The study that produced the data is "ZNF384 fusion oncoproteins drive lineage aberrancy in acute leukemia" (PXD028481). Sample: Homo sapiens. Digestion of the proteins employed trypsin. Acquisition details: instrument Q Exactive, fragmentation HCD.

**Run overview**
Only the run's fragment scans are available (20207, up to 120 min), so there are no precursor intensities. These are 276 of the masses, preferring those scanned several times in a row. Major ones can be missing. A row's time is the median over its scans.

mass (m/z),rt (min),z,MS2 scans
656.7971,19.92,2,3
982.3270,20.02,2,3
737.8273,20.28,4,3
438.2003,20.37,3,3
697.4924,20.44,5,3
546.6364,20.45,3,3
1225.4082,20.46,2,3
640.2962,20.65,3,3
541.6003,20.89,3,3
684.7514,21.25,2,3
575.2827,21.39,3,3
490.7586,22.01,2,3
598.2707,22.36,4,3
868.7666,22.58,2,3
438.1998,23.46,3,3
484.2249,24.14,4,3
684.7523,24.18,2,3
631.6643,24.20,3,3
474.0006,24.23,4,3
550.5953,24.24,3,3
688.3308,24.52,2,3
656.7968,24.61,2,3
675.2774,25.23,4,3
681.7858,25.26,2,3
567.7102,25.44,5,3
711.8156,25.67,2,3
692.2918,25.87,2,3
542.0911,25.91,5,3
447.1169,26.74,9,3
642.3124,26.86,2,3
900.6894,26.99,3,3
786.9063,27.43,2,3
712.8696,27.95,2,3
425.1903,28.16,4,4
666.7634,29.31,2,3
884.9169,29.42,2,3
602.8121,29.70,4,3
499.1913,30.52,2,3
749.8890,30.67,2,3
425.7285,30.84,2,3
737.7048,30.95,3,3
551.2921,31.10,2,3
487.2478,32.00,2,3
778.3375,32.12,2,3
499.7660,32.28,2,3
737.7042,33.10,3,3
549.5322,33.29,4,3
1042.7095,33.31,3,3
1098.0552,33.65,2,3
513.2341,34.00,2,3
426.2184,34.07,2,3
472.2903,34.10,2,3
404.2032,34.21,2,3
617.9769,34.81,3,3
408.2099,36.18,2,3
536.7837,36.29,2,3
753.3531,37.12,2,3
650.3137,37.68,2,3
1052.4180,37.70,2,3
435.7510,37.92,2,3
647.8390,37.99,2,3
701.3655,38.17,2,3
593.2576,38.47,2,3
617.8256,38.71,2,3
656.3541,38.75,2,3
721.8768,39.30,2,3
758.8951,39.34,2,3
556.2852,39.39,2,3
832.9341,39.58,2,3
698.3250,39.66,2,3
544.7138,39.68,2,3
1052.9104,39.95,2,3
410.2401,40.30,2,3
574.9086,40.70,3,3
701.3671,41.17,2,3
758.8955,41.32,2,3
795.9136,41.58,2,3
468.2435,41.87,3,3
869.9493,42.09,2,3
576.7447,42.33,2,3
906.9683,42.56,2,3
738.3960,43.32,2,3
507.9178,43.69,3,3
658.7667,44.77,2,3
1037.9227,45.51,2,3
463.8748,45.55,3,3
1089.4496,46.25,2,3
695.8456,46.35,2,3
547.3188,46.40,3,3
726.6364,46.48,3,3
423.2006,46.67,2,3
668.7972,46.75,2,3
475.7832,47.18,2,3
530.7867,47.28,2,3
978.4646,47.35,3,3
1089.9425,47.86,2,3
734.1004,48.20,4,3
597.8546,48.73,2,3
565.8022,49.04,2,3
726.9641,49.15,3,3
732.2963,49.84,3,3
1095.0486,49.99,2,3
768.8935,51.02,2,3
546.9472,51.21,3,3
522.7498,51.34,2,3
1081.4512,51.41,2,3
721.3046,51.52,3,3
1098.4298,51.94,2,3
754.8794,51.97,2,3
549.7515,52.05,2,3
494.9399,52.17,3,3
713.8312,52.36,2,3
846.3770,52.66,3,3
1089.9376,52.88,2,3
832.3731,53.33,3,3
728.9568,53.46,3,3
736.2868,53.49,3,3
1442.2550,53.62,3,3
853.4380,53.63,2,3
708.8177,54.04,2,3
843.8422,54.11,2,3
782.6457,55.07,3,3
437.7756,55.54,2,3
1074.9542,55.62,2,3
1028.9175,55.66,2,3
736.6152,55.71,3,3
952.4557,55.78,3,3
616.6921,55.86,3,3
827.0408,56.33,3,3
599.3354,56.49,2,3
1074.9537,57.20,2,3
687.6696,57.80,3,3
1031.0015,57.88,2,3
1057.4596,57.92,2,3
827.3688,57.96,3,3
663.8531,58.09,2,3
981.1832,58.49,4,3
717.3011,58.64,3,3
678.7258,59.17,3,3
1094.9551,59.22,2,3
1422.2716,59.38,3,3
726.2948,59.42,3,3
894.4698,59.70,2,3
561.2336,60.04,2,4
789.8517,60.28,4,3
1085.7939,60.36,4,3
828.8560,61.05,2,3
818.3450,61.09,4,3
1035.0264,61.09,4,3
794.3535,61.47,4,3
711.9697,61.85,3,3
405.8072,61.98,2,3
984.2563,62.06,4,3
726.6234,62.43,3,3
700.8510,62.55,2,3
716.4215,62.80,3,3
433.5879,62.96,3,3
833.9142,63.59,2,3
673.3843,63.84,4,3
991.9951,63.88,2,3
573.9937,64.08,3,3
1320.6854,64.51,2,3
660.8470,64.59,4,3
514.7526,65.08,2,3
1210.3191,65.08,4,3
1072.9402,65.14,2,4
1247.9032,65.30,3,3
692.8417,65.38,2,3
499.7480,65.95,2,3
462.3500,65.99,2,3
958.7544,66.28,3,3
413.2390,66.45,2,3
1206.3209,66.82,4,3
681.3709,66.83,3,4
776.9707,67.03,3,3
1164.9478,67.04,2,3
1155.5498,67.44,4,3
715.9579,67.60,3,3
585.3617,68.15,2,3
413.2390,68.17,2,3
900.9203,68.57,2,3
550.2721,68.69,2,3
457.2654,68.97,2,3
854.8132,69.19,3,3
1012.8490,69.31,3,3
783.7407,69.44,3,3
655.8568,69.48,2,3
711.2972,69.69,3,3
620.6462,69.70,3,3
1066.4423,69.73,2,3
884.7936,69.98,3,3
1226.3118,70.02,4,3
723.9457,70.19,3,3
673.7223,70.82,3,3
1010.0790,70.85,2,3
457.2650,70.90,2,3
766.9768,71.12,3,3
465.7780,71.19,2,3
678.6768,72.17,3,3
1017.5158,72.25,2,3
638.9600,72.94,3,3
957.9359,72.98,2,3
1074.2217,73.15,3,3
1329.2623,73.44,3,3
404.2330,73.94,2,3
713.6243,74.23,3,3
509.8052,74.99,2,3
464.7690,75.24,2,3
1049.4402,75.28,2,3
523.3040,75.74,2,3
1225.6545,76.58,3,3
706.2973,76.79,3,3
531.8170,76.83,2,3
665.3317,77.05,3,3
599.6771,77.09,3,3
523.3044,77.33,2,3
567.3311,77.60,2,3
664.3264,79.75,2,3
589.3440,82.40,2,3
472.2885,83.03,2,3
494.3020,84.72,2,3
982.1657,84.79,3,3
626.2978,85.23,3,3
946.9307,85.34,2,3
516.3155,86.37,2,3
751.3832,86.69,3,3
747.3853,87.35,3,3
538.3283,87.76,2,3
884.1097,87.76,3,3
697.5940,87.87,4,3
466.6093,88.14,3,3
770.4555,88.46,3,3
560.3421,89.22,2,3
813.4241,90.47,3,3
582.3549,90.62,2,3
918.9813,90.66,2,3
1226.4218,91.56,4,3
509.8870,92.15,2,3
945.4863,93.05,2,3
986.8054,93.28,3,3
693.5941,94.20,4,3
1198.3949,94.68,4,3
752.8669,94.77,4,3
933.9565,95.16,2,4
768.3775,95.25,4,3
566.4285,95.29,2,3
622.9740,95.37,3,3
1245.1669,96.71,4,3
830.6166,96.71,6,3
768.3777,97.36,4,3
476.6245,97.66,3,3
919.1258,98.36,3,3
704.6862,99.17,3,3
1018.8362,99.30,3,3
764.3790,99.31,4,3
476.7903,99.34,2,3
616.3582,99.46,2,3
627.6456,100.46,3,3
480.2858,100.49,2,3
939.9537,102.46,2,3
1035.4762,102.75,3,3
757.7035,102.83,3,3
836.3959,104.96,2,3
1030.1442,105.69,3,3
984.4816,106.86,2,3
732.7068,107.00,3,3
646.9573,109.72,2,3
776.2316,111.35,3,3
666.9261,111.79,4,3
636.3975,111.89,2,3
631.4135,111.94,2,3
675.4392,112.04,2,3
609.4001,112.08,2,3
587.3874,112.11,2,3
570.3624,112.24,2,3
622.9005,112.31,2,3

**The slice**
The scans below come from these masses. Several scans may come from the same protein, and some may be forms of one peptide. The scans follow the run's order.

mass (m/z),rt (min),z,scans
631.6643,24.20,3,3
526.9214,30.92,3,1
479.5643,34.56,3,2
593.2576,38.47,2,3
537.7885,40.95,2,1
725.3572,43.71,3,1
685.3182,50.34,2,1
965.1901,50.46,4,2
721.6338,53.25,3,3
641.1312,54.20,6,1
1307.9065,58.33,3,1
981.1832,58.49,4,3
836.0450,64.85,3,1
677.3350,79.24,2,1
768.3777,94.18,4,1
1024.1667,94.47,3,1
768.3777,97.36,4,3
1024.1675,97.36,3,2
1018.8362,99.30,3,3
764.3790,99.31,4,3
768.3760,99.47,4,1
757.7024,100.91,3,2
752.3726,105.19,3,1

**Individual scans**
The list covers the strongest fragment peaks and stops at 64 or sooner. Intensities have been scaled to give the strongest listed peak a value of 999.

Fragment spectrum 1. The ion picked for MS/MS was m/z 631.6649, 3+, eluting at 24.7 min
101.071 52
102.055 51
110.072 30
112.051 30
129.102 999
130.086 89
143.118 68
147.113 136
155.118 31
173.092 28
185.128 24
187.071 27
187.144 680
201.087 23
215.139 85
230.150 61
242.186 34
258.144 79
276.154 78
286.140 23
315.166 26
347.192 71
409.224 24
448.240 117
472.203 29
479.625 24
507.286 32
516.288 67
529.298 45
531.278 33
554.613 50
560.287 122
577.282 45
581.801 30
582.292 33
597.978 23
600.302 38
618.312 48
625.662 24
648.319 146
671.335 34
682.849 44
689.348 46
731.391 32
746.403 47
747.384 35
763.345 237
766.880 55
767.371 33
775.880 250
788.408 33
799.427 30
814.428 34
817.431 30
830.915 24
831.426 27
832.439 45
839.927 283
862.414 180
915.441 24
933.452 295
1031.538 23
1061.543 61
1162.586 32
Top hit: TLKGETTTKAVDAETAEK
Reliability: 99%
Marked peaks: 147.113 is y1+ | 276.154 is y2+ | 347.192 is y3+ | 448.240 is y4+ | 577.282 is y5+ | 648.319 is y6+ | 763.345 is y7+ | 862.414 is y8+ | 933.452 is y9+ | 1061.543 is y10+ | 531.278 is y10++ | 1162.586 is y11+ | 581.801 is y11++ | 682.849 is y13++ | 775.880 is y15++ | 839.927 is y16++ | 560.287 is y16+++ | 597.978 is y17+++ | 215.139 is b2+ | 529.298 is b5+ | 731.391 is b7+ | 832.439 is b8+ | 516.288 is b10++ | 129.102 is y1-H2O+ | 130.086 is y1-NH3+ | 258.144 is y2-H2O+ | 915.441 is y9-H2O+ | 766.880 is y15-H2O++ | 767.371 is y15-NH3++ | 830.915 is y16-H2O++ | 814.428 is b8-H2O+ | 507.286 is b10-H2O++ | 187.144 is a2+ | 625.662 is precursor-H2O+++ | 173.092 is int TA | 187.071 is int GE | 201.087 is int AE | 230.150 is int TK | 242.186 is int LK | 286.140 is int AVD | 315.166 is int KGE | 102.055 is imm E

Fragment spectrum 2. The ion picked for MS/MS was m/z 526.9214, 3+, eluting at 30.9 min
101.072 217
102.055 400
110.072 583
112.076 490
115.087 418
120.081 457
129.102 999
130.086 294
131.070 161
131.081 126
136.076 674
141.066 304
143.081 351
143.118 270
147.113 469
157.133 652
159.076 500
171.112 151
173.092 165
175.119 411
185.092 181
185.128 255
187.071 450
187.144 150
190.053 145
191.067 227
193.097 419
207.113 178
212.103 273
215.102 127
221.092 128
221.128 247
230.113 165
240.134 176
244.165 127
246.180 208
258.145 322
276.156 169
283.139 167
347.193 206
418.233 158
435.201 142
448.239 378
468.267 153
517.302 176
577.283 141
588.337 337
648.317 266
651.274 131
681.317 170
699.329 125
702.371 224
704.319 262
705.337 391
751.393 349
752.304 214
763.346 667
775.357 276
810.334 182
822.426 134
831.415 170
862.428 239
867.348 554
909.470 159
Top hit: GETTTK(fo)AVDAETAEK
Reliability: 45%
Alternatives: GET(fo)TTKAVDAETAEK, probability 10%; (fo)-GETTTKAVDAETAEK, probability 10%; GETT(fo)TKAVDAETAEK, probability 10%
The peaks do not settle the modification site.
Marked peaks, assuming the first: 147.113 is y1+ | 276.156 is y2+ | 347.193 is y3+ | 448.239 is y4+ | 577.283 is y5+ | 648.317 is y6+ | 763.346 is y7+ | 187.071 is b2+ | 129.102 is y1-H2O+ | 130.086 is y1-NH3+ | 258.145 is y2-H2O+ | 699.329 is b7-H2O+ | 159.076 is a2+ | 102.055 is imm E

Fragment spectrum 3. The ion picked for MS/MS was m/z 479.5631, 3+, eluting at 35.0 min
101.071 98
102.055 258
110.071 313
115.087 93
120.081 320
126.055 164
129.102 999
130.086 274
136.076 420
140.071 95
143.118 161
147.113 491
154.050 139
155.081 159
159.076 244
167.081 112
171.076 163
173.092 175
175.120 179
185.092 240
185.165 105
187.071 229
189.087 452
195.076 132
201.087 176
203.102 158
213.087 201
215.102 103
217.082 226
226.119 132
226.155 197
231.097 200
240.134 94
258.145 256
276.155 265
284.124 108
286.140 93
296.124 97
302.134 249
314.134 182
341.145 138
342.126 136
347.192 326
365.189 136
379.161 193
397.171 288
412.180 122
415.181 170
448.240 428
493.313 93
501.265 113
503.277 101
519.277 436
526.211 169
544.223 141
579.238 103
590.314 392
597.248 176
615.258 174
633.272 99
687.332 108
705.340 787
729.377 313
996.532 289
Top hit: ETTTEAVDAATAEK
Reliability: 99%
Marked peaks: 147.113 is y1+ | 276.155 is y2+ | 347.192 is y3+ | 448.240 is y4+ | 519.277 is y5+ | 590.314 is y6+ | 705.340 is y7+ | 231.097 is b2+ | 633.272 is b6+ | 129.102 is y1-H2O+ | 130.086 is y1-NH3+ | 258.145 is y2-H2O+ | 501.265 is y5-H2O+ | 687.332 is y7-H2O+ | 213.087 is b2-H2O+ | 314.134 is b3-H2O+ | 415.181 is b4-H2O+ | 544.223 is b5-H2O+ | 615.258 is b6-H2O+ | 102.055 is a1+ | 203.102 is a2+ | 284.124 is int TEA-H2O | 286.140 is int AVD | 302.134 is int TEA

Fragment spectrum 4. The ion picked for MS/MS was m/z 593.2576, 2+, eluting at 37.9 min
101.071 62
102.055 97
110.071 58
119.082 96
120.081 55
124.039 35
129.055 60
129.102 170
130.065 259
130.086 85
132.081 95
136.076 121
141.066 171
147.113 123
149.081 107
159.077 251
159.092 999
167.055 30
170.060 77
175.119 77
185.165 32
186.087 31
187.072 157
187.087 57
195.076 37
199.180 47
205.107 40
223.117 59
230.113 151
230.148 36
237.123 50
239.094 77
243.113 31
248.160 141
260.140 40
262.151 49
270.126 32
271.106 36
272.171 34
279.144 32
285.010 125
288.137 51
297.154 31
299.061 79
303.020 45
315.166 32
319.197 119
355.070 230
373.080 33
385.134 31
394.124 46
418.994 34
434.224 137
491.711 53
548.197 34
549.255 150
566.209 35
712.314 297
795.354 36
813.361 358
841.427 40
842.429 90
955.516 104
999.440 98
Top hit: GEWTYDDATK
Reliability: 99%
Marked peaks: 147.113 is y1+ | 248.160 is y2+ | 319.197 is y3+ | 434.224 is y4+ | 549.255 is y5+ | 712.314 is y6+ | 813.361 is y7+ | 999.440 is y8+ | 187.072 is b2+ | 129.102 is y1-H2O+ | 130.086 is y1-NH3+ | 230.148 is y2-H2O+ | 795.354 is y7-H2O+ | 491.711 is y8-NH3++ | 159.077 is a2+ | 394.124 is int YDD | 102.055 is imm E | 136.076 is imm Y | 159.092 is imm W

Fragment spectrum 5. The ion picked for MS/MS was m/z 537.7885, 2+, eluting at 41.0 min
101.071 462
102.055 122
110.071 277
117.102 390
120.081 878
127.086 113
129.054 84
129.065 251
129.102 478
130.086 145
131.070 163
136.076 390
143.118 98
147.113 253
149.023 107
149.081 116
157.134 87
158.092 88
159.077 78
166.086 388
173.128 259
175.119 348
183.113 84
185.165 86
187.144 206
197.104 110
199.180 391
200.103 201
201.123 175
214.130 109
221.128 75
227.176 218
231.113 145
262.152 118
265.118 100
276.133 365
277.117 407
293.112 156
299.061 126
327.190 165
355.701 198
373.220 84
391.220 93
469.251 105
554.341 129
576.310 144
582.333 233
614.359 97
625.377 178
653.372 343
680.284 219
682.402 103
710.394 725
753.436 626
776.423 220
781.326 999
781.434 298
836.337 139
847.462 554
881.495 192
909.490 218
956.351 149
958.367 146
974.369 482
Top hit: GRPASLAGAQF
Reliability: 99%
Marked peaks: 166.086 is y1+ | 214.130 is b2+ | 469.251 is b5+ | 582.333 is b6+ | 653.372 is b7+ | 327.190 is b7++ | 710.394 is b8+ | 355.701 is b8++ | 781.434 is b9+ | 391.220 is b9++ | 909.490 is b10+ | 276.133 is y2-H2O+ | 277.117 is y2-NH3+ | 197.104 is b2-NH3+ | 554.341 is a6+ | 625.377 is a7+ | 682.402 is a8+ | 753.436 is a9+ | 881.495 is a10+ | 200.103 is int AGA | 101.071 is imm Q | 120.081 is imm F

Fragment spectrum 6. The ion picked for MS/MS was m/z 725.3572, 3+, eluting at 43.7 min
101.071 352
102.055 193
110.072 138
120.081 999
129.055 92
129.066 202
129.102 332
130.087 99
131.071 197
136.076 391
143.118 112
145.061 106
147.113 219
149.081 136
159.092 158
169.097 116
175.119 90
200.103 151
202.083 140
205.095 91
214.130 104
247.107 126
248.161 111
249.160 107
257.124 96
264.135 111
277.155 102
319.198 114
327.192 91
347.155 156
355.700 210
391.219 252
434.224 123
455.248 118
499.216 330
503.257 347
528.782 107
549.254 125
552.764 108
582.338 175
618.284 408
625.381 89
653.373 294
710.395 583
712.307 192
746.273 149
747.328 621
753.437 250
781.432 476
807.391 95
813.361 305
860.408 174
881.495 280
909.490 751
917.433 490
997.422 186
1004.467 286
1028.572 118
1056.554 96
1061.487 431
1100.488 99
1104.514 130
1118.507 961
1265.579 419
Compared with scan 5, this peptide measures about 1099.49 Da heavier. The peaks in common include scan 5's b6+, b7+, b7++, b8+, b8++, b9+, b9++ and b10+. Shifted by that mass: that scan's y1+ to 1265.579 (y13+ here).
Top hit: GRPASLAGAQFGGSGLEDRPSSG
Reliability: 99%
Marked peaks: 347.155 is y4+ | 503.257 is y5+ | 618.284 is y6+ | 747.328 is y7+ | 860.408 is y8+ | 917.433 is y9+ | 1004.467 is y10+ | 1061.487 is y11+ | 1118.507 is y12+ | 1265.579 is y13+ | 214.130 is b2+ | 582.338 is b6+ | 653.373 is b7+ | 327.192 is b7++ | 710.395 is b8+ | 355.700 is b8++ | 781.432 is b9+ | 391.219 is b9++ | 909.490 is b10+ | 455.248 is b10++ | 1056.554 is b11+ | 528.782 is b11++ | 145.061 is y2-H2O+ | 1100.488 is y12-H2O+ | 625.381 is a7+ | 753.437 is a9+ | 881.495 is a10+ | 129.066 is int AG | 169.097 is int PA | 200.103 is int AQ | 202.083 is int GGS | 205.095 is int FG | 257.124 is int GAQ | 101.071 is imm Q | 102.055 is imm E | 120.081 is imm F

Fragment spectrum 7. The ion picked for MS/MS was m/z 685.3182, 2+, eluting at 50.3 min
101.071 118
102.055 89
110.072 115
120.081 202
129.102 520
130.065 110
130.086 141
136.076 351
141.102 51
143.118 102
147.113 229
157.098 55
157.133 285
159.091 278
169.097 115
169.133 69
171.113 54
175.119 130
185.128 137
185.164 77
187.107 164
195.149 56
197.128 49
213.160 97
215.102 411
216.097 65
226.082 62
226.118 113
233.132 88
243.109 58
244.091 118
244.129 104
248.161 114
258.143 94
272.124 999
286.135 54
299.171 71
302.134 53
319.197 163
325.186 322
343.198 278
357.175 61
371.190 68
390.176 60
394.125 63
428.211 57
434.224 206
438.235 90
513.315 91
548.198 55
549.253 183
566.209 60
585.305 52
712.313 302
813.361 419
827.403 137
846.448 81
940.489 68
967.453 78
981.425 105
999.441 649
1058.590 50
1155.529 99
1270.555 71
Top hit: VDGVWTYDDATK
Reliability: 99%
Marked peaks: 147.113 is y1+ | 248.161 is y2+ | 319.197 is y3+ | 434.224 is y4+ | 549.253 is y5+ | 712.313 is y6+ | 813.361 is y7+ | 999.441 is y8+ | 1155.529 is y10+ | 1270.555 is y11+ | 215.102 is b2+ | 272.124 is b3+ | 371.190 is b4+ | 129.102 is y1-H2O+ | 130.086 is y1-NH3+ | 981.425 is y8-H2O+ | 187.107 is a2+ | 244.129 is a3+ | 343.198 is a4+ | 157.098 is int GV | 394.125 is int YDD | 136.076 is imm Y | 159.091 is imm W

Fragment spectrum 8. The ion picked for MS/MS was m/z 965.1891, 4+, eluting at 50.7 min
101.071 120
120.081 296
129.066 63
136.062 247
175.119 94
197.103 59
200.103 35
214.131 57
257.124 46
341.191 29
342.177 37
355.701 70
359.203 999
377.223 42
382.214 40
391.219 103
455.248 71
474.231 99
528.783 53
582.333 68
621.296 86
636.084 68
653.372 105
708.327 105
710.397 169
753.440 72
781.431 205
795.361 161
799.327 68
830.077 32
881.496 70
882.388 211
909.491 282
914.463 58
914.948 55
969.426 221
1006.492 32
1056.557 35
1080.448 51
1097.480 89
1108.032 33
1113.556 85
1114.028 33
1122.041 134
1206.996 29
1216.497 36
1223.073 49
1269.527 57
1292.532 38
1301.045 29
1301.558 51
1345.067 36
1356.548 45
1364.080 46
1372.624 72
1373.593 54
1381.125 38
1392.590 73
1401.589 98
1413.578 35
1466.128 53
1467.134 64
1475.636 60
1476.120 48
Compared with scan 6, this peptide measures about 1683.68 Da heavier. Recurring here: that scan's b8+, b8++, b9+, b9++, b10+, b10++, b11+ and b11++.
Top hit: GRPASLAGAQFGGSGLEDRPSSGSW(ox)GSGDQSSSSFDPSR
Reliability: 90%
Marked peaks: 175.119 is y1+ | 359.203 is y3+ | 474.231 is y4+ | 621.296 is y5+ | 708.327 is y6+ | 795.361 is y7+ | 882.388 is y8+ | 969.426 is y9+ | 1097.480 is y10+ | 1269.527 is y12+ | 1356.548 is y13+ | 1413.578 is y14+ | 1301.045 is y25++ | 1401.589 is y28++ | 214.131 is b2+ | 382.214 is b4+ | 582.333 is b6+ | 653.372 is b7+ | 710.397 is b8+ | 355.701 is b8++ | 781.431 is b9+ | 391.219 is b9++ | 909.491 is b10+ | 455.248 is b10++ | 1056.557 is b11+ | 528.783 is b11++ | 914.463 is b19++ | 1006.492 is b21++ | 1122.041 is b24++ | 1223.073 is b25++ | 1381.125 is b29++ | 341.191 is y3-H2O+ | 342.177 is y3-NH3+ | 1080.448 is y10-NH3+ | 799.327 is y15-H2O++ | 1206.996 is y23-H2O++ | 1292.532 is y25-NH3++ | 1364.080 is y27-H2O++ | 1392.590 is y28-H2O++ | 1466.128 is y29-H2O++ | 197.103 is b2-NH3+ | 1372.624 is b29-NH3++ | 753.440 is a9+ | 881.496 is a10+ | 129.066 is int AG | 200.103 is int AQ | 257.124 is int GAQ | 101.071 is imm Q | 120.081 is imm F

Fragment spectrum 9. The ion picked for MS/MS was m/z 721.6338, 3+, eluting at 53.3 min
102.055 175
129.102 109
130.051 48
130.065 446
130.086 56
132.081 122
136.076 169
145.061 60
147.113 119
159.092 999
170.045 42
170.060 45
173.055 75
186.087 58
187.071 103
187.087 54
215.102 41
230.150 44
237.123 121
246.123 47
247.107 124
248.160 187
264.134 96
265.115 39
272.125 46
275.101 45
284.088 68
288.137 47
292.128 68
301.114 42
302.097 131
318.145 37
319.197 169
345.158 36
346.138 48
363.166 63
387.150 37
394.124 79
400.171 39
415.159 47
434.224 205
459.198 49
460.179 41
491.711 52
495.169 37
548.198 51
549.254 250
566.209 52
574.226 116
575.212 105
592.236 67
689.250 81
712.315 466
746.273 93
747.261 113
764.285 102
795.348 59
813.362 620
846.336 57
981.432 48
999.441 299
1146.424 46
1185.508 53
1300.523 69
Relative to scan 4, this peptide measures about 977.38 Da heavier. Recurring here: that scan's y1+, y2+, y3+, y4+, y5+, y6+, y7+ and y8+.
Top hit: QYANDN(deam)GVDGEWTYDDATK
Reliability: 95%
Marked peaks: 147.113 is y1+ | 248.160 is y2+ | 319.197 is y3+ | 434.224 is y4+ | 549.254 is y5+ | 712.315 is y6+ | 813.362 is y7+ | 999.441 is y8+ | 1185.508 is y10+ | 1300.523 is y11+ | 292.128 is b2+ | 363.166 is b3+ | 592.236 is b5+ | 764.285 is b7+ | 129.102 is y1-H2O+ | 130.086 is y1-NH3+ | 230.150 is y2-H2O+ | 795.348 is y7-H2O+ | 981.432 is y8-H2O+ | 491.711 is y8-NH3++ | 275.101 is b2-NH3+ | 345.158 is b3-H2O+ | 346.138 is b3-NH3+ | 459.198 is b4-H2O+ | 460.179 is b4-NH3+ | 574.226 is b5-H2O+ | 575.212 is b5-NH3+ | 689.250 is b6-H2O+ | 746.273 is b7-H2O+ | 747.261 is b7-NH3+ | 1146.424 is b11-H2O+ | 264.134 is a2+ | 145.061 is int N(deam)G-CO | 173.055 is int N(deam)G | 186.087 is int AN | 187.071 is int GE | 215.102 is int VD | 272.125 is int N(deam)GV | 284.088 is int DGE-H2O | 301.114 is int AND | 302.097 is int DGE | 387.150 is int DN(deam)GV | 394.124 is int YDD | 495.169 is int TYDD | 102.055 is imm E | 136.076 is imm Y | 159.092 is imm W

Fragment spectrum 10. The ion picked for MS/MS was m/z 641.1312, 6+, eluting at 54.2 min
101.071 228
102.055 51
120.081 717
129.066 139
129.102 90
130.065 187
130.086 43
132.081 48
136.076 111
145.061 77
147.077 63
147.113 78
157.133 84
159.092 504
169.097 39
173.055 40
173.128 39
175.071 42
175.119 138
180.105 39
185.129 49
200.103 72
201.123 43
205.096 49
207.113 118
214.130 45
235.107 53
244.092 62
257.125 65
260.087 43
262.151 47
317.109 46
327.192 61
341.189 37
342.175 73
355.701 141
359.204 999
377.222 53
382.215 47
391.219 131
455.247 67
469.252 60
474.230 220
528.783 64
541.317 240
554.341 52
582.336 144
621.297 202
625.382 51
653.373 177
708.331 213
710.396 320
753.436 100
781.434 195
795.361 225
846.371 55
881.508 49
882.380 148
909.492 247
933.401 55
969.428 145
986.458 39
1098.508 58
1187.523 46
Against scan 8, this peptide measures about 15.98 Da lighter. Recurring here: scan 8's b11++, y1+, y3+, y4+, y5+, y6+, y7+ and y9+.
Top hit: GRPASLAGAQFGGSGLEDRPSSGSWGSGDQSSSSFDPSR
Reliability: 90%
Marked peaks: 175.119 is y1+ | 262.151 is y2+ | 359.204 is y3+ | 180.105 is y3++ | 474.230 is y4+ | 621.297 is y5+ | 708.331 is y6+ | 795.361 is y7+ | 969.428 is y9+ | 214.130 is b2+ | 382.215 is b4+ | 469.252 is b5+ | 582.336 is b6+ | 653.373 is b7+ | 327.192 is b7++ | 710.396 is b8+ | 355.701 is b8++ | 781.434 is b9+ | 391.219 is b9++ | 909.492 is b10+ | 455.247 is b10++ | 528.783 is b11++ | 341.189 is y3-H2O+ | 342.175 is y3-NH3+ | 554.341 is a6+ | 625.382 is a7+ | 753.436 is a9+ | 129.066 is int AG | 145.061 is int GS | 147.077 is int SS-CO | 157.133 is int LA-CO | 169.097 is int PA | 173.055 is int GD | 173.128 is int SL-CO | 175.071 is int SS | 185.129 is int LA | 200.103 is int AQ | 201.123 is int SL | 205.096 is int FG | 207.113 is int SF-CO | 235.107 is int SF | 244.092 is int DQ | 257.125 is int GAQ | 260.087 is int SGD | 317.109 is int GSGD | 101.071 is imm Q | 102.055 is imm E | 120.081 is imm F | 159.092 is imm W

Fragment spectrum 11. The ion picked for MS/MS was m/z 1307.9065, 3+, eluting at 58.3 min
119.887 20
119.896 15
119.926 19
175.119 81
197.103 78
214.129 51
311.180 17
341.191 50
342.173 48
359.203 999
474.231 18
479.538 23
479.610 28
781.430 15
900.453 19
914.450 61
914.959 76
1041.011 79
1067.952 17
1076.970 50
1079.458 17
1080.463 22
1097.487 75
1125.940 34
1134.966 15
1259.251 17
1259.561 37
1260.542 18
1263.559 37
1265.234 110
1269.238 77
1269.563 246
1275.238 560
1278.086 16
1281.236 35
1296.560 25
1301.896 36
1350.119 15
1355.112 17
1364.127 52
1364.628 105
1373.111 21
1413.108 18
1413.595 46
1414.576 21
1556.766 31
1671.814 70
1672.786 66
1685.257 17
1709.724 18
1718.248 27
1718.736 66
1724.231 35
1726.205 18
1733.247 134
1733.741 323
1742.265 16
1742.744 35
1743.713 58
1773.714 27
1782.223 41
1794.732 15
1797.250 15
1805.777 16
Compared with scan 10, the neutral mass is about 79.95 Da heavier. Shared peaks include scan 10's b2+, b9+, y1+, y3+ and y4+.
Top hit: GRPASLAGAQFGGSGLEDRPSS(ph)GSWGSGDQSSSSFDPSR
Reliability: 65%
Alternatives: GRPASLAGAQFGGSGLEDRPS(ph)SGSWGSGDQSSSSFDPSR, probability 20%
The peaks do not settle the modification site.
Marked peaks, assuming the first: 175.119 is y1+ | 359.203 is y3+ | 474.231 is y4+ | 1097.487 is y10+ | 1413.595 is y14+ | 1743.713 is y17+ | 1125.940 is y21++ | 214.129 is b2+ | 311.180 is b3+ | 781.430 is b9+ | 1556.766 is b17+ | 1671.814 is b18+ | 914.450 is b19++ | 1413.108 is b29++ | 1782.223 is b36++ | 341.191 is y3-H2O+ | 342.173 is y3-NH3+ | 1079.458 is y10-H2O+ | 1080.463 is y10-NH3+ | 1076.970 is y21-H3PO4++ | 1718.248 is y34-H2O++ | 1718.736 is y34-NH3++ | 1797.250 is y36-H2O++ | 1805.777 is y37-H3PO4++ | 197.103 is b2-NH3+ | 1041.011 is b22-H3PO4++ | 1278.086 is b27-H3PO4++ | 1364.127 is b29-H3PO4++ | 1733.247 is b36-H3PO4++ | 1773.714 is b36-NH3++ | 1275.238 is precursor-H3PO4+++ | 1301.896 is precursor-H2O+++ | 914.959 is b19++ isotope | 1364.628 is b29-H3PO4++ isotope | 1733.741 is b36-H3PO4++ isotope

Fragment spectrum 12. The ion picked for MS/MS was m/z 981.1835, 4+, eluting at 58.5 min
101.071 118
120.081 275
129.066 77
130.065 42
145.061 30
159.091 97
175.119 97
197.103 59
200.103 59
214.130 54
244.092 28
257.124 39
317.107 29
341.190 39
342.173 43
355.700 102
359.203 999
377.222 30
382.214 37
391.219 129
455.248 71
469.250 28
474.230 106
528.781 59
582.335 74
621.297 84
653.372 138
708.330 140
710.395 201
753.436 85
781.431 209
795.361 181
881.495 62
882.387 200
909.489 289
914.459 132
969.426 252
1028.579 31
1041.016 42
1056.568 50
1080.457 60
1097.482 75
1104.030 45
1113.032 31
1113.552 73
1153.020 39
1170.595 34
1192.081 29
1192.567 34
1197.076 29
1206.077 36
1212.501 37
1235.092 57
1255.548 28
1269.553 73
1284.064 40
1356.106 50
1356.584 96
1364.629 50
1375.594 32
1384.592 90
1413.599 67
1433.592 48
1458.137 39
Top hit: GRPASLAGAQFGGSGLEDRPSS(ph)GSWGSGDQSSSSFDPSR
Reliability: 50%
Alternatives: GRPASLAGAQFGGSGLEDRPS(ph)SGSWGSGDQSSSSFDPSR, probability 35%; GRPASLAGAQFGGSGLEDRPSSGS(ph)WGSGDQSSSSFDPSR, probability 10%
The peaks do not settle the modification site.
Marked peaks, assuming the first: 175.119 is y1+ | 359.203 is y3+ | 474.230 is y4+ | 621.297 is y5+ | 708.330 is y6+ | 795.361 is y7+ | 882.387 is y8+ | 969.426 is y9+ | 1097.482 is y10+ | 1212.501 is y11+ | 214.130 is b2+ | 469.250 is b5+ | 582.335 is b6+ | 653.372 is b7+ | 710.395 is b8+ | 355.700 is b8++ | 781.431 is b9+ | 391.219 is b9++ | 909.489 is b10+ | 455.248 is b10++ | 528.781 is b11++ | 1170.595 is b13+ | 914.459 is b19++ | 341.190 is y3-H2O+ | 342.173 is y3-NH3+ | 1080.457 is y10-NH3+ | 1255.548 is y24-H3PO4++ | 1284.064 is y25-H3PO4++ | 1384.592 is y28-H3PO4++ | 1458.137 is y29-H3PO4++ | 197.103 is b2-NH3+ | 1041.016 is b22-H3PO4++ | 1113.032 is b24-H3PO4++ | 1153.020 is b24-H2O++ | 1206.077 is b25-H3PO4++ | 753.436 is a9+ | 881.495 is a10+ | 129.066 is int AG | 145.061 is int GS | 200.103 is int AQ | 244.092 is int DQ | 257.124 is int GAQ | 317.107 is int GSGD | 101.071 is imm Q | 120.081 is imm F | 159.091 is imm W

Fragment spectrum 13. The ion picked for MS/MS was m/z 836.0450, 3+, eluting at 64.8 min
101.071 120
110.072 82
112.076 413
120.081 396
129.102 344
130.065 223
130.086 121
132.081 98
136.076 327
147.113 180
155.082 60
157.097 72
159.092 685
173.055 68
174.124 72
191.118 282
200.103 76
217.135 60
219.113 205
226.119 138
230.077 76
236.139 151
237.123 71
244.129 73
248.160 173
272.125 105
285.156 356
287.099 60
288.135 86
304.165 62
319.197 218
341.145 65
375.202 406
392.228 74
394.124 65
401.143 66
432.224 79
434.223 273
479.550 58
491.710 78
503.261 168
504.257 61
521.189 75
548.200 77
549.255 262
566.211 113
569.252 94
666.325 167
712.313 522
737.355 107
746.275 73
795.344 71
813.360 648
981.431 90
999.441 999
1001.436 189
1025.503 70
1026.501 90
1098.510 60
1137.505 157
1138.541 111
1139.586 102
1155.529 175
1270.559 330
Compared with scan 7, this peptide measures about 1136.49 Da heavier. The peaks in common include scan 7's y3+, y4+, y5+, y6+, y7+, y8+, y10+ and y11+.
Top hit: AFK(fo)QYANDNGVDGVWTYDDATK
Reliability: 85%
Marked peaks: 147.113 is y1+ | 248.160 is y2+ | 319.197 is y3+ | 434.223 is y4+ | 549.255 is y5+ | 712.313 is y6+ | 813.360 is y7+ | 999.441 is y8+ | 1098.510 is y9+ | 1155.529 is y10+ | 1270.559 is y11+ | 219.113 is b2+ | 375.202 is b3+ | 503.261 is b4+ | 666.325 is b5+ | 737.355 is b6+ | 1137.505 is b10+ | 569.252 is b10++ | 129.102 is y1-H2O+ | 130.086 is y1-NH3+ | 795.344 is y7-H2O+ | 981.431 is y8-H2O+ | 491.710 is y8-NH3++ | 191.118 is a2+ | 157.097 is int GV | 173.055 is int DG | 230.077 is int ND | 272.125 is int GVD | 285.156 is int K(fo)Q | 287.099 is int DNG | 288.135 is int WT | 304.165 is int FK(fo) | 394.124 is int YDD | 401.143 is int NDNG | 432.224 is int FK(fo)Q | 101.071 is imm Q | 120.081 is imm F | 136.076 is imm Y | 159.092 is imm W

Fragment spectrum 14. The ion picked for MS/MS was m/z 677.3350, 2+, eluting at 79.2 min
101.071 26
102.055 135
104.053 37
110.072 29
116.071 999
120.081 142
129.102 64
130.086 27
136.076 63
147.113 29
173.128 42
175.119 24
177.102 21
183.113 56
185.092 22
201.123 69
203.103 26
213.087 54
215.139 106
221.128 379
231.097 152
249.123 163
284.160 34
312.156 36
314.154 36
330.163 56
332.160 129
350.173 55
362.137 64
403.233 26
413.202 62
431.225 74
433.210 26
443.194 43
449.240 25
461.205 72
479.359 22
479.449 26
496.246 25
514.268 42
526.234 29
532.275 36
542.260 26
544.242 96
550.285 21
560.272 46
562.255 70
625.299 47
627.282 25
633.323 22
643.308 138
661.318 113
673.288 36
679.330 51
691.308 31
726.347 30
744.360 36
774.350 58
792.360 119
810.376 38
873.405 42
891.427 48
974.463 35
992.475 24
Top hit: TFTVTEMVTEVP
Reliability: 99%
Marked peaks: 116.071 is y1+ | 215.139 is y2+ | 249.123 is b2+ | 350.173 is b3+ | 449.240 is b4+ | 550.285 is b5+ | 679.330 is b6+ | 810.376 is b7+ | 332.160 is b3-H2O+ | 431.225 is b4-H2O+ | 532.275 is b5-H2O+ | 661.318 is b6-H2O+ | 792.360 is b7-H2O+ | 891.427 is b8-H2O+ | 992.475 is b9-H2O+ | 221.128 is a2+ | 173.128 is int TV-CO | 183.113 is int TV-H2O | 201.123 is int TV | 203.103 is int TE-CO | 213.087 is int TE-H2O | 231.097 is int TE | 312.156 is int VTE-H2O | 330.163 is int VTE | 362.137 is int TEM | 461.205 is int VTEM | 102.055 is imm E | 104.053 is imm M | 120.081 is imm F

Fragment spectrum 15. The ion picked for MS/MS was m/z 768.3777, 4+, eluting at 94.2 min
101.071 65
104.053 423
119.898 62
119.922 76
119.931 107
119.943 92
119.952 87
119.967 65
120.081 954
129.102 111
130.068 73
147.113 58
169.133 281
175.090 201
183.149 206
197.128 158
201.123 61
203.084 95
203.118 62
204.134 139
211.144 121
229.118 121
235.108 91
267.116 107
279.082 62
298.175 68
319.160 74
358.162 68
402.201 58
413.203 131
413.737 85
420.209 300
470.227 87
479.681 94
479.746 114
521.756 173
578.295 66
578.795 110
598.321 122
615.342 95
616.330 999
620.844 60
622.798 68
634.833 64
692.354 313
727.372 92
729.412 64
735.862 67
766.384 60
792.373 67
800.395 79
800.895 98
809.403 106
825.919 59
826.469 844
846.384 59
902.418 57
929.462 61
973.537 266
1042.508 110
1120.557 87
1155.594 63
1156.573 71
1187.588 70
Top hit: MAPVGTDKELSDLLDFSMM(ox)FPLPVTN(deam)GK
Reliability: 65%
Alternatives: MAPVGTDKELSDLLDFSM(ox)MFPLPVTN(deam)GK, probability 20%
The peaks do not settle the modification site.
Marked peaks, assuming the first: 147.113 is y1+ | 204.134 is y2+ | 319.160 is y3+ | 420.209 is y4+ | 616.330 is y6+ | 729.412 is y7+ | 826.469 is y8+ | 413.737 is y8++ | 973.537 is y9+ | 1120.557 is y10+ | 203.084 is b2+ | 800.395 is b8+ | 622.798 is b12++ | 129.102 is y1-H2O+ | 402.201 is y4-H2O+ | 598.321 is y6-H2O+ | 727.372 is b14-NH3++ | 175.090 is a2+ | 169.133 is int PV-CO | 183.149 is int PL-CO | 197.128 is int PV | 201.123 is int LS | 211.144 is int PL | 229.118 is int DL | 235.108 is int FS | 279.082 is int MM(ox) | 298.175 is int PVT | 413.203 is int PVTN(deam) | 470.227 is int PVGTD | 104.053 is imm M | 120.081 is imm F

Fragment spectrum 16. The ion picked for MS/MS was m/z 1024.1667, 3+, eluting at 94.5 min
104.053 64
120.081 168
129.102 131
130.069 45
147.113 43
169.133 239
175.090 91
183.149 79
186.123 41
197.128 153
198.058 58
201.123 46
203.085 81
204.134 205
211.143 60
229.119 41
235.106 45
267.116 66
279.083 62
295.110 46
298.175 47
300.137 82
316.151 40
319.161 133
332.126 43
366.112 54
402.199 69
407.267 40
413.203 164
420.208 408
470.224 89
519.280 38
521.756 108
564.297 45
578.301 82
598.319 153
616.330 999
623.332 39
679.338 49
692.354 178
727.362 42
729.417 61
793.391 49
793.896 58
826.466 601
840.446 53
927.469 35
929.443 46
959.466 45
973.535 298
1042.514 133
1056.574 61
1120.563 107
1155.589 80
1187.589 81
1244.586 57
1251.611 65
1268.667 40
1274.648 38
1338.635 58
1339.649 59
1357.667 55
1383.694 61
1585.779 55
Top hit: MAPVGTDKELSDLLDFSMM(ox)FPLPVTN(deam)GK
Reliability: 90%
Alternatives: MAPVGTDKELSDLLDFSM(ox)MFPLPVTN(deam)GK, probability 5%
The peaks do not settle the modification site.
Marked peaks, assuming the first: 147.113 is y1+ | 204.134 is y2+ | 319.161 is y3+ | 420.208 is y4+ | 519.280 is y5+ | 616.330 is y6+ | 729.417 is y7+ | 826.466 is y8+ | 973.535 is y9+ | 1120.563 is y10+ | 1251.611 is y11+ | 1338.635 is y12+ | 203.085 is b2+ | 300.137 is b3+ | 929.443 is b9+ | 1042.514 is b10+ | 1244.586 is b12+ | 1357.667 is b13+ | 679.338 is b13++ | 1585.779 is b15+ | 793.391 is b15++ | 129.102 is y1-H2O+ | 186.123 is y2-H2O+ | 402.199 is y4-H2O+ | 598.319 is y6-H2O+ | 1056.574 is y10-CH4SO+ | 1274.648 is y12-CH4SO+ | 1339.649 is b13-H2O+ | 727.362 is b14-NH3++ | 175.090 is a2+ | 169.133 is int PV-CO | 183.149 is int PL-CO | 197.128 is int PV | 201.123 is int LS | 211.143 is int PL | 229.119 is int DL | 235.106 is int FS | 267.116 is int M(ox)F-CO | 279.083 is int MM(ox) | 295.110 is int M(ox)F | 298.175 is int PVT | 316.151 is int LSD | 366.112 is int SMM(ox) | 407.267 is int PLPV | 413.203 is int PVTN(deam) | 470.224 is int PVGTD | 104.053 is imm M | 120.081 is imm F | 793.896 is b15++ isotope

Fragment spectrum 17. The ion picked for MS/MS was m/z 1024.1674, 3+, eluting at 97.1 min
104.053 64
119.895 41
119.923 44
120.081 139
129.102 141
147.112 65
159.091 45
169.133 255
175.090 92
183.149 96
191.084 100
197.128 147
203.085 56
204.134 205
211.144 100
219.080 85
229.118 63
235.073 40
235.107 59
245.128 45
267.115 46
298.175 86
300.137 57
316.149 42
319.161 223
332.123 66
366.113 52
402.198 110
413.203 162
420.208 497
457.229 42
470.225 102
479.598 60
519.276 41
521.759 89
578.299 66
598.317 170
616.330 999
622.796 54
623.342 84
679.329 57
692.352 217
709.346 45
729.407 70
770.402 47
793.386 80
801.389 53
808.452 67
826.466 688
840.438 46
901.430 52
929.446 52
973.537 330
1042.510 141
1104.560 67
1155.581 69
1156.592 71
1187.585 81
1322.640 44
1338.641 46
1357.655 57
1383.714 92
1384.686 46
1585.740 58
Same precursor as scan 16, but 3 min later. A modification may sit on another residue here, which would move the fragments between the two sites. The peaks in common include that scan's y3+, y4+, y5+, y6+, y7+, y8+, y9+ and y12+.
Top hit: MAPVGTDKELSDLLDFSM(ox)MFPLPVTN(deam)GK
Reliability: 85%
Alternatives: MAPVGTDKELSDLLDFSMM(ox)FPLPVTN(deam)GK, probability 15%
The peaks do not settle the modification site.
Marked peaks, assuming the first: 147.112 is y1+ | 204.134 is y2+ | 319.161 is y3+ | 420.208 is y4+ | 519.276 is y5+ | 616.330 is y6+ | 729.407 is y7+ | 826.466 is y8+ | 973.537 is y9+ | 1104.560 is y10+ | 1338.641 is y12+ | 203.085 is b2+ | 300.137 is b3+ | 929.446 is b9+ | 1042.510 is b10+ | 521.759 is b10++ | 622.796 is b12++ | 1357.655 is b13+ | 679.329 is b13++ | 793.386 is b15++ | 129.102 is y1-H2O+ | 402.198 is y4-H2O+ | 598.317 is y6-H2O+ | 808.452 is y8-H2O+ | 901.430 is b17-H2O++ | 175.090 is a2+ | 169.133 is int PV-CO | 183.149 is int PL-CO | 197.128 is int PV | 211.144 is int PL | 229.118 is int DL | 235.073 is int SM(ox) | 235.107 is int FS | 245.128 is int FP | 298.175 is int PVT | 316.149 is int LSD | 366.113 is int SM(ox)M | 413.203 is int PVTN(deam) | 457.229 is int DLLD | 470.225 is int PVGTD | 623.342 is int PLPVTN(deam) | 104.053 is imm M | 120.081 is imm F

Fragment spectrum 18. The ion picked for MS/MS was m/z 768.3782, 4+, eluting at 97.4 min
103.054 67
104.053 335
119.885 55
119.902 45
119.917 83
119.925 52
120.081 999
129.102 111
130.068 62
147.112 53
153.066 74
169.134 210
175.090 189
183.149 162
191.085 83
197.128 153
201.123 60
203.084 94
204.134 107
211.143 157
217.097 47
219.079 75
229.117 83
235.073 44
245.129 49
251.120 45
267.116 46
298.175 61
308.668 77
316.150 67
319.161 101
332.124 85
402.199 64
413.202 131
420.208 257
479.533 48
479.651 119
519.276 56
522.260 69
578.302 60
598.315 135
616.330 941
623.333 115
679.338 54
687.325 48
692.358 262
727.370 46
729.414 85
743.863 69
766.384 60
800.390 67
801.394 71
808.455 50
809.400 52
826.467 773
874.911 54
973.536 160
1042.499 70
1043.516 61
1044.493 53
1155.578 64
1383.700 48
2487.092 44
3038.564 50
Top hit: MAPVGTDKELSDLLDFSM(ox)MFPLPVTN(deam)GK
Reliability: 30%
Alternatives: MAPVGTDKELSDLLDFSMM(ox)FPLPVTN(deam)GK, probability 30%; M(ox)APVGTDKELSDLLDFSMMFPLPVTN(deam)GK, probability 30%
The peaks do not settle the modification site.
Marked peaks, assuming the first: 147.112 is y1+ | 204.134 is y2+ | 319.161 is y3+ | 420.208 is y4+ | 519.276 is y5+ | 616.330 is y6+ | 308.668 is y6++ | 729.414 is y7+ | 826.467 is y8+ | 973.536 is y9+ | 203.084 is b2+ | 800.390 is b8+ | 679.338 is b13++ | 129.102 is y1-H2O+ | 402.199 is y4-H2O+ | 598.315 is y6-H2O+ | 808.455 is y8-H2O+ | 727.370 is b14-NH3++ | 175.090 is a2+ | 169.134 is int PV-CO | 183.149 is int PL-CO | 197.128 is int PV | 201.123 is int LS | 211.143 is int PL | 229.117 is int DL | 235.073 is int SM(ox) | 245.129 is int FP | 298.175 is int PVT | 316.150 is int LSD | 413.202 is int PVTN(deam) | 104.053 is imm M | 120.081 is imm F

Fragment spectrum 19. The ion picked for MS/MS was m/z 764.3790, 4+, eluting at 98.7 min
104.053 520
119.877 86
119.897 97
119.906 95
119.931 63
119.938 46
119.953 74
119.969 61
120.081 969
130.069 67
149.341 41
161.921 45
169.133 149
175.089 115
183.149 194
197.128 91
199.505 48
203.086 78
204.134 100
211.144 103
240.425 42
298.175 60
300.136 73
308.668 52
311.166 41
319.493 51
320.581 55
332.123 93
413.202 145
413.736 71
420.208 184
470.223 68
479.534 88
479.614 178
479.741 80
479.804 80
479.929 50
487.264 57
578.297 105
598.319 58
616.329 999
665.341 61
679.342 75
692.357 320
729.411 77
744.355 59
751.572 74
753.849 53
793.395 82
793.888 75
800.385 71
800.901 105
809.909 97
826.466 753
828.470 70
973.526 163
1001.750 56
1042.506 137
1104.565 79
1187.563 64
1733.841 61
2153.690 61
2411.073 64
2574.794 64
Compared with scan 16, this peptide measures about 15.99 Da lighter. Recurring here: scan 16's b13++, b15++, y2+, y4+, y6+, y7+, y8+ and y9+. Shifted by that mass: that scan's y10+ to 1104.565.
Top hit: MAPVGTDKELSDLLDFSMMFPLPVTN(deam)GK
Reliability: 85%
Marked peaks: 204.134 is y2+ | 420.208 is y4+ | 616.329 is y6+ | 308.668 is y6++ | 729.411 is y7+ | 826.466 is y8+ | 413.736 is y8++ | 973.526 is y9+ | 487.264 is y9++ | 1104.565 is y10+ | 203.086 is b2+ | 300.136 is b3+ | 800.385 is b8+ | 1042.506 is b10+ | 679.342 is b13++ | 793.395 is b15++ | 598.319 is y6-H2O+ | 175.089 is a2+ | 169.133 is int PV-CO | 183.149 is int PL-CO | 197.128 is int PV | 211.144 is int PL | 298.175 is int PVT | 413.202 is int PVTN(deam) | 470.223 is int PVGTD | 104.053 is imm M | 120.081 is imm F

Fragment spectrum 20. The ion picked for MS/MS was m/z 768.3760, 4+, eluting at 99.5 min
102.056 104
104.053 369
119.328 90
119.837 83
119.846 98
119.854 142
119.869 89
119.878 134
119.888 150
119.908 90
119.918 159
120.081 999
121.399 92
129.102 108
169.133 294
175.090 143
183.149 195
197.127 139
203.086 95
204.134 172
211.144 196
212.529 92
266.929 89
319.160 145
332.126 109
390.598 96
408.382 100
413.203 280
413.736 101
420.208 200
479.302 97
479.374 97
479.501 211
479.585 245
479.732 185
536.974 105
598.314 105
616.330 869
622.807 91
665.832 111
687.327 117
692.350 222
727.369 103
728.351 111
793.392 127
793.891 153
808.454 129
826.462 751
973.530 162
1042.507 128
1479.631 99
The same neutral mass as scan 16, at another charge, but 5 min later. A modification may sit on another residue here, which would move the fragments between the two sites. The peaks in common include scan 16's b10+, b15++, y2+, y3+, y4+, y6+, y8+ and y9+.
Top hit: MAPVGTDKELSDLLDFSM(ox)MFPLPVTN(deam)GK
Reliability: 50%
Alternatives: MAPVGTDKELSDLLDFSMM(ox)FPLPVTN(deam)GK, probability 40%
The peaks do not settle the modification site.
Marked peaks, assuming the first: 204.134 is y2+ | 319.160 is y3+ | 420.208 is y4+ | 616.330 is y6+ | 826.462 is y8+ | 413.736 is y8++ | 973.530 is y9+ | 203.086 is b2+ | 1042.507 is b10+ | 793.392 is b15++ | 129.102 is y1-H2O+ | 598.314 is y6-H2O+ | 808.454 is y8-H2O+ | 727.369 is b14-NH3++ | 175.090 is a2+ | 169.133 is int PV-CO | 183.149 is int PL-CO | 197.127 is int PV | 211.144 is int PL | 413.203 is int PVTN(deam) | 102.056 is imm E | 104.053 is imm M | 120.081 is imm F | 793.891 is b15++ isotope

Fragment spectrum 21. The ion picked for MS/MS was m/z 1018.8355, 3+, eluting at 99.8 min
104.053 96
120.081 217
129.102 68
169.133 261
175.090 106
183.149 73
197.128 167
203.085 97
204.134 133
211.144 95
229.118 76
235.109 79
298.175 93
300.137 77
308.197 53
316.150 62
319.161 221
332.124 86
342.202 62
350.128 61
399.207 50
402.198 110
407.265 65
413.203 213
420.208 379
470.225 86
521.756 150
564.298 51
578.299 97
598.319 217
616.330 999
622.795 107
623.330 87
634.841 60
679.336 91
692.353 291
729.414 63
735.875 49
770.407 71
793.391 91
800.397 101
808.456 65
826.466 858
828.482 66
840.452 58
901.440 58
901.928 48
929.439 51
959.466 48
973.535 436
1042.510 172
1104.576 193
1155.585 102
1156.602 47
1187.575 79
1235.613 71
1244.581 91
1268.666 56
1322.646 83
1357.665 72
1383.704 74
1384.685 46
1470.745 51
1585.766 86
Same neutral mass as scan 19, in a different charge state. The peaks in common include that scan's b15++, y2+, y4+, y6+, y7+, y8+, y9+ and y10+.
Top hit: MAPVGTDKELSDLLDFSMMFPLPVTN(deam)GK
Reliability: 99%
Marked peaks: 204.134 is y2+ | 319.161 is y3+ | 420.208 is y4+ | 616.330 is y6+ | 729.414 is y7+ | 826.466 is y8+ | 973.535 is y9+ | 1104.576 is y10+ | 1235.613 is y11+ | 1322.646 is y12+ | 203.085 is b2+ | 300.137 is b3+ | 399.207 is b4+ | 800.397 is b8+ | 929.439 is b9+ | 1244.581 is b12+ | 622.795 is b12++ | 1357.665 is b13+ | 679.336 is b13++ | 1470.745 is b14+ | 735.875 is b14++ | 1585.766 is b15+ | 793.391 is b15++ | 129.102 is y1-H2O+ | 402.198 is y4-H2O+ | 598.319 is y6-H2O+ | 808.456 is y8-H2O+ | 901.440 is b17-H2O++ | 901.928 is b17-NH3++ | 175.090 is a2+ | 169.133 is int PV-CO | 183.149 is int PL-CO | 197.128 is int PV | 211.144 is int PL | 229.118 is int DL | 235.109 is int FS | 298.175 is int PVT | 308.197 is int PLP | 316.150 is int LSD | 342.202 is int DLL | 407.265 is int PLPV | 413.203 is int PVTN(deam) | 470.225 is int PVGTD | 104.053 is imm M | 120.081 is imm F

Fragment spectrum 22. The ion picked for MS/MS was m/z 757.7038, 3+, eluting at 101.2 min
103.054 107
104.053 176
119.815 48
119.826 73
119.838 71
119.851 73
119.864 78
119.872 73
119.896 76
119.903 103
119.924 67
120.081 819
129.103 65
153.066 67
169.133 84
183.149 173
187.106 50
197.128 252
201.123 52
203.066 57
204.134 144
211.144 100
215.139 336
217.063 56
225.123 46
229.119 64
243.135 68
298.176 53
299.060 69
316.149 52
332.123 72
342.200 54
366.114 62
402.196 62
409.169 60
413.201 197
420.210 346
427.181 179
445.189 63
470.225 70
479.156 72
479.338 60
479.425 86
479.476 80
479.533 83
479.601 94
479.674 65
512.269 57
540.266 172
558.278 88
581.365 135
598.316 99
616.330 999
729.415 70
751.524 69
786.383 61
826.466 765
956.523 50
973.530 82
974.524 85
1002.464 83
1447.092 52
Relative to scan 16, the neutral mass is about 799.39 Da lighter. Recurring here: scan 16's y2+, y4+, y6+, y7+, y8+ and y9+. Shifted by that mass: that scan's b12+ to 445.189 (b4+ here), b13+ to 558.278 (b5+ here), b15+ to 786.383 (b7+ here).
Top hit: ELSDLLDFSMM(ox)FPLPVTN(deam)GK
Reliability: 60%
Alternatives: ELSDLLDFSM(ox)MFPLPVTN(deam)GK, probability 40%
The peaks do not settle the modification site.
Marked peaks, assuming the first: 204.134 is y2+ | 420.210 is y4+ | 616.330 is y6+ | 729.415 is y7+ | 826.466 is y8+ | 973.530 is y9+ | 243.135 is b2+ | 445.189 is b4+ | 558.278 is b5+ | 786.383 is b7+ | 129.103 is y1-H2O+ | 187.106 is y2-NH3+ | 402.196 is y4-H2O+ | 598.316 is y6-H2O+ | 956.523 is y9-NH3+ | 225.123 is b2-H2O+ | 427.181 is b4-H2O+ | 540.266 is b5-H2O+ | 1002.464 is b9-H2O+ | 215.139 is a2+ | 169.133 is int PV-CO | 183.149 is int PL-CO | 197.128 is int PV | 201.123 is int LS | 203.066 is int SD | 211.144 is int PL | 229.119 is int DL | 298.176 is int PVT | 316.149 is int LSD | 342.200 is int DLL | 366.114 is int SMM(ox) | 413.201 is int PVTN(deam) | 470.225 is int PVTN(deam)G | 104.053 is imm M | 120.081 is imm F

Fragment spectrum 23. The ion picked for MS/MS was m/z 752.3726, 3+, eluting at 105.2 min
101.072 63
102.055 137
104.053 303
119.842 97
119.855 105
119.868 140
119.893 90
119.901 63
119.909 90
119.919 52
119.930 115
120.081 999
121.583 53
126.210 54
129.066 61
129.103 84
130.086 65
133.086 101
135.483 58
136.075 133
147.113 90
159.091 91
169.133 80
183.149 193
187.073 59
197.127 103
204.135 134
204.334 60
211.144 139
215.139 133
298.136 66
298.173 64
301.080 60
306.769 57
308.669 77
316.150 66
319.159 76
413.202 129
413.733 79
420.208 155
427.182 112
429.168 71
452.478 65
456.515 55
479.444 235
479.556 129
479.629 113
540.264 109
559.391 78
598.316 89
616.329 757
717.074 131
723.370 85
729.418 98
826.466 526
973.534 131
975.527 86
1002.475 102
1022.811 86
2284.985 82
Against scan 21, this peptide measures about 799.39 Da lighter. The peaks in common include scan 21's y2+, y3+, y4+, y6+, y7+, y8+ and y9+.
Top hit: ELSDLLDFSMMFPLPVTN(deam)GK
Reliability: 90%
Marked peaks: 147.113 is y1+ | 204.135 is y2+ | 319.159 is y3+ | 420.208 is y4+ | 616.329 is y6+ | 308.669 is y6++ | 729.418 is y7+ | 826.466 is y8+ | 413.733 is y8++ | 973.534 is y9+ | 129.103 is y1-H2O+ | 130.086 is y1-NH3+ | 598.316 is y6-H2O+ | 427.182 is b4-H2O+ | 540.264 is b5-H2O+ | 1002.475 is b9-H2O+ | 102.055 is a1+ | 215.139 is a2+ | 169.133 is int PV-CO | 183.149 is int PL-CO | 197.127 is int PV | 211.144 is int PL | 298.173 is int PVT | 316.150 is int LSD | 413.202 is int PVTN(deam) | 104.053 is imm M | 120.081 is imm F

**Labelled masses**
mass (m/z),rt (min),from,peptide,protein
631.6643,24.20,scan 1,TLKGETTTKAVDAETAEK,"spg of Streptococcus sp., a contaminant"
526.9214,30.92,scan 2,GETTTK(fo)AVDAETAEK (only a guess),"spg of Streptococcus sp., a contaminant, if the peptide is right"
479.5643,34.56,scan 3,ETTTEAVDAATAEK,"spg of Streptococcus sp., a contaminant"
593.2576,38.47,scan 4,GEWTYDDATK,"spg of Streptococcus sp., a contaminant"
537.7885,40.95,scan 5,GRPASLAGAQF,TCF3
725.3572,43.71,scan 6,GRPASLAGAQFGGSGLEDRPSSG,TCF3
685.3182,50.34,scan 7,VDGVWTYDDATK,"spg of Streptococcus sp., a contaminant"
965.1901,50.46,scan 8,GRPASLAGAQFGGSGLEDRPSSGSW(ox)GSGDQSSSSFDPSR,TCF3
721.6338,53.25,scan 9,QYANDN(deam)GVDGEWTYDDATK,"spg of Streptococcus sp., a contaminant"
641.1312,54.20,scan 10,GRPASLAGAQFGGSGLEDRPSSGSWGSGDQSSSSFDPSR,TCF3
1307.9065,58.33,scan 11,GRPASLAGAQFGGSGLEDRPSS(ph)GSWGSGDQSSSSFDPSR (site uncertain),TCF3
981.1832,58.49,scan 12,GRPASLAGAQFGGSGLEDRPSS(ph)GSWGSGDQSSSSFDPSR (site uncertain),TCF3
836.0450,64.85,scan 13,AFK(fo)QYANDNGVDGVWTYDDATK,"spg of Streptococcus sp., a contaminant"
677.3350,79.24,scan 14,TFTVTEMVTEVP,"spg of Streptococcus sp., a contaminant"
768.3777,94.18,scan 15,MAPVGTDKELSDLLDFSMM(ox)FPLPVTN(deam)GK (site uncertain),TCF3
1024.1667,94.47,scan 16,MAPVGTDKELSDLLDFSMM(ox)FPLPVTN(deam)GK (site uncertain),TCF3
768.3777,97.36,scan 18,MAPVGTDKELSDLLDFSM(ox)MFPLPVTN(deam)GK (site uncertain),TCF3
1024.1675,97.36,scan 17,MAPVGTDKELSDLLDFSM(ox)MFPLPVTN(deam)GK (site uncertain),TCF3
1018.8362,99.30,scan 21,MAPVGTDKELSDLLDFSMMFPLPVTN(deam)GK,TCF3
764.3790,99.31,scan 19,MAPVGTDKELSDLLDFSMMFPLPVTN(deam)GK,TCF3
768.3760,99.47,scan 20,MAPVGTDKELSDLLDFSM(ox)MFPLPVTN(deam)GK (site uncertain),TCF3
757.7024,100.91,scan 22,ELSDLLDFSMM(ox)FPLPVTN(deam)GK (site uncertain),TCF3
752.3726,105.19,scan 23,ELSDLLDFSMMFPLPVTN(deam)GK,TCF3

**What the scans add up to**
- Scans 1, 3, 4, 7, 9, 13 and 14: 7 peptides of Immunoglobulin G-binding protein G (spg, P06654, Streptococcus sp.), a common contaminant. These scans cover residues 241-254, 258-276 and 307-358 of its 448 residues. Scan 2 may belong here too.
- Scans 5, 6, 8, 10, 11, 12, 15, 16, 17, 18, 19, 20, 21, 22 and 23: 5 peptides of Transcription factor E2-alpha (TCF3, P15923). These scans cover residues 7-73 of its 654 residues.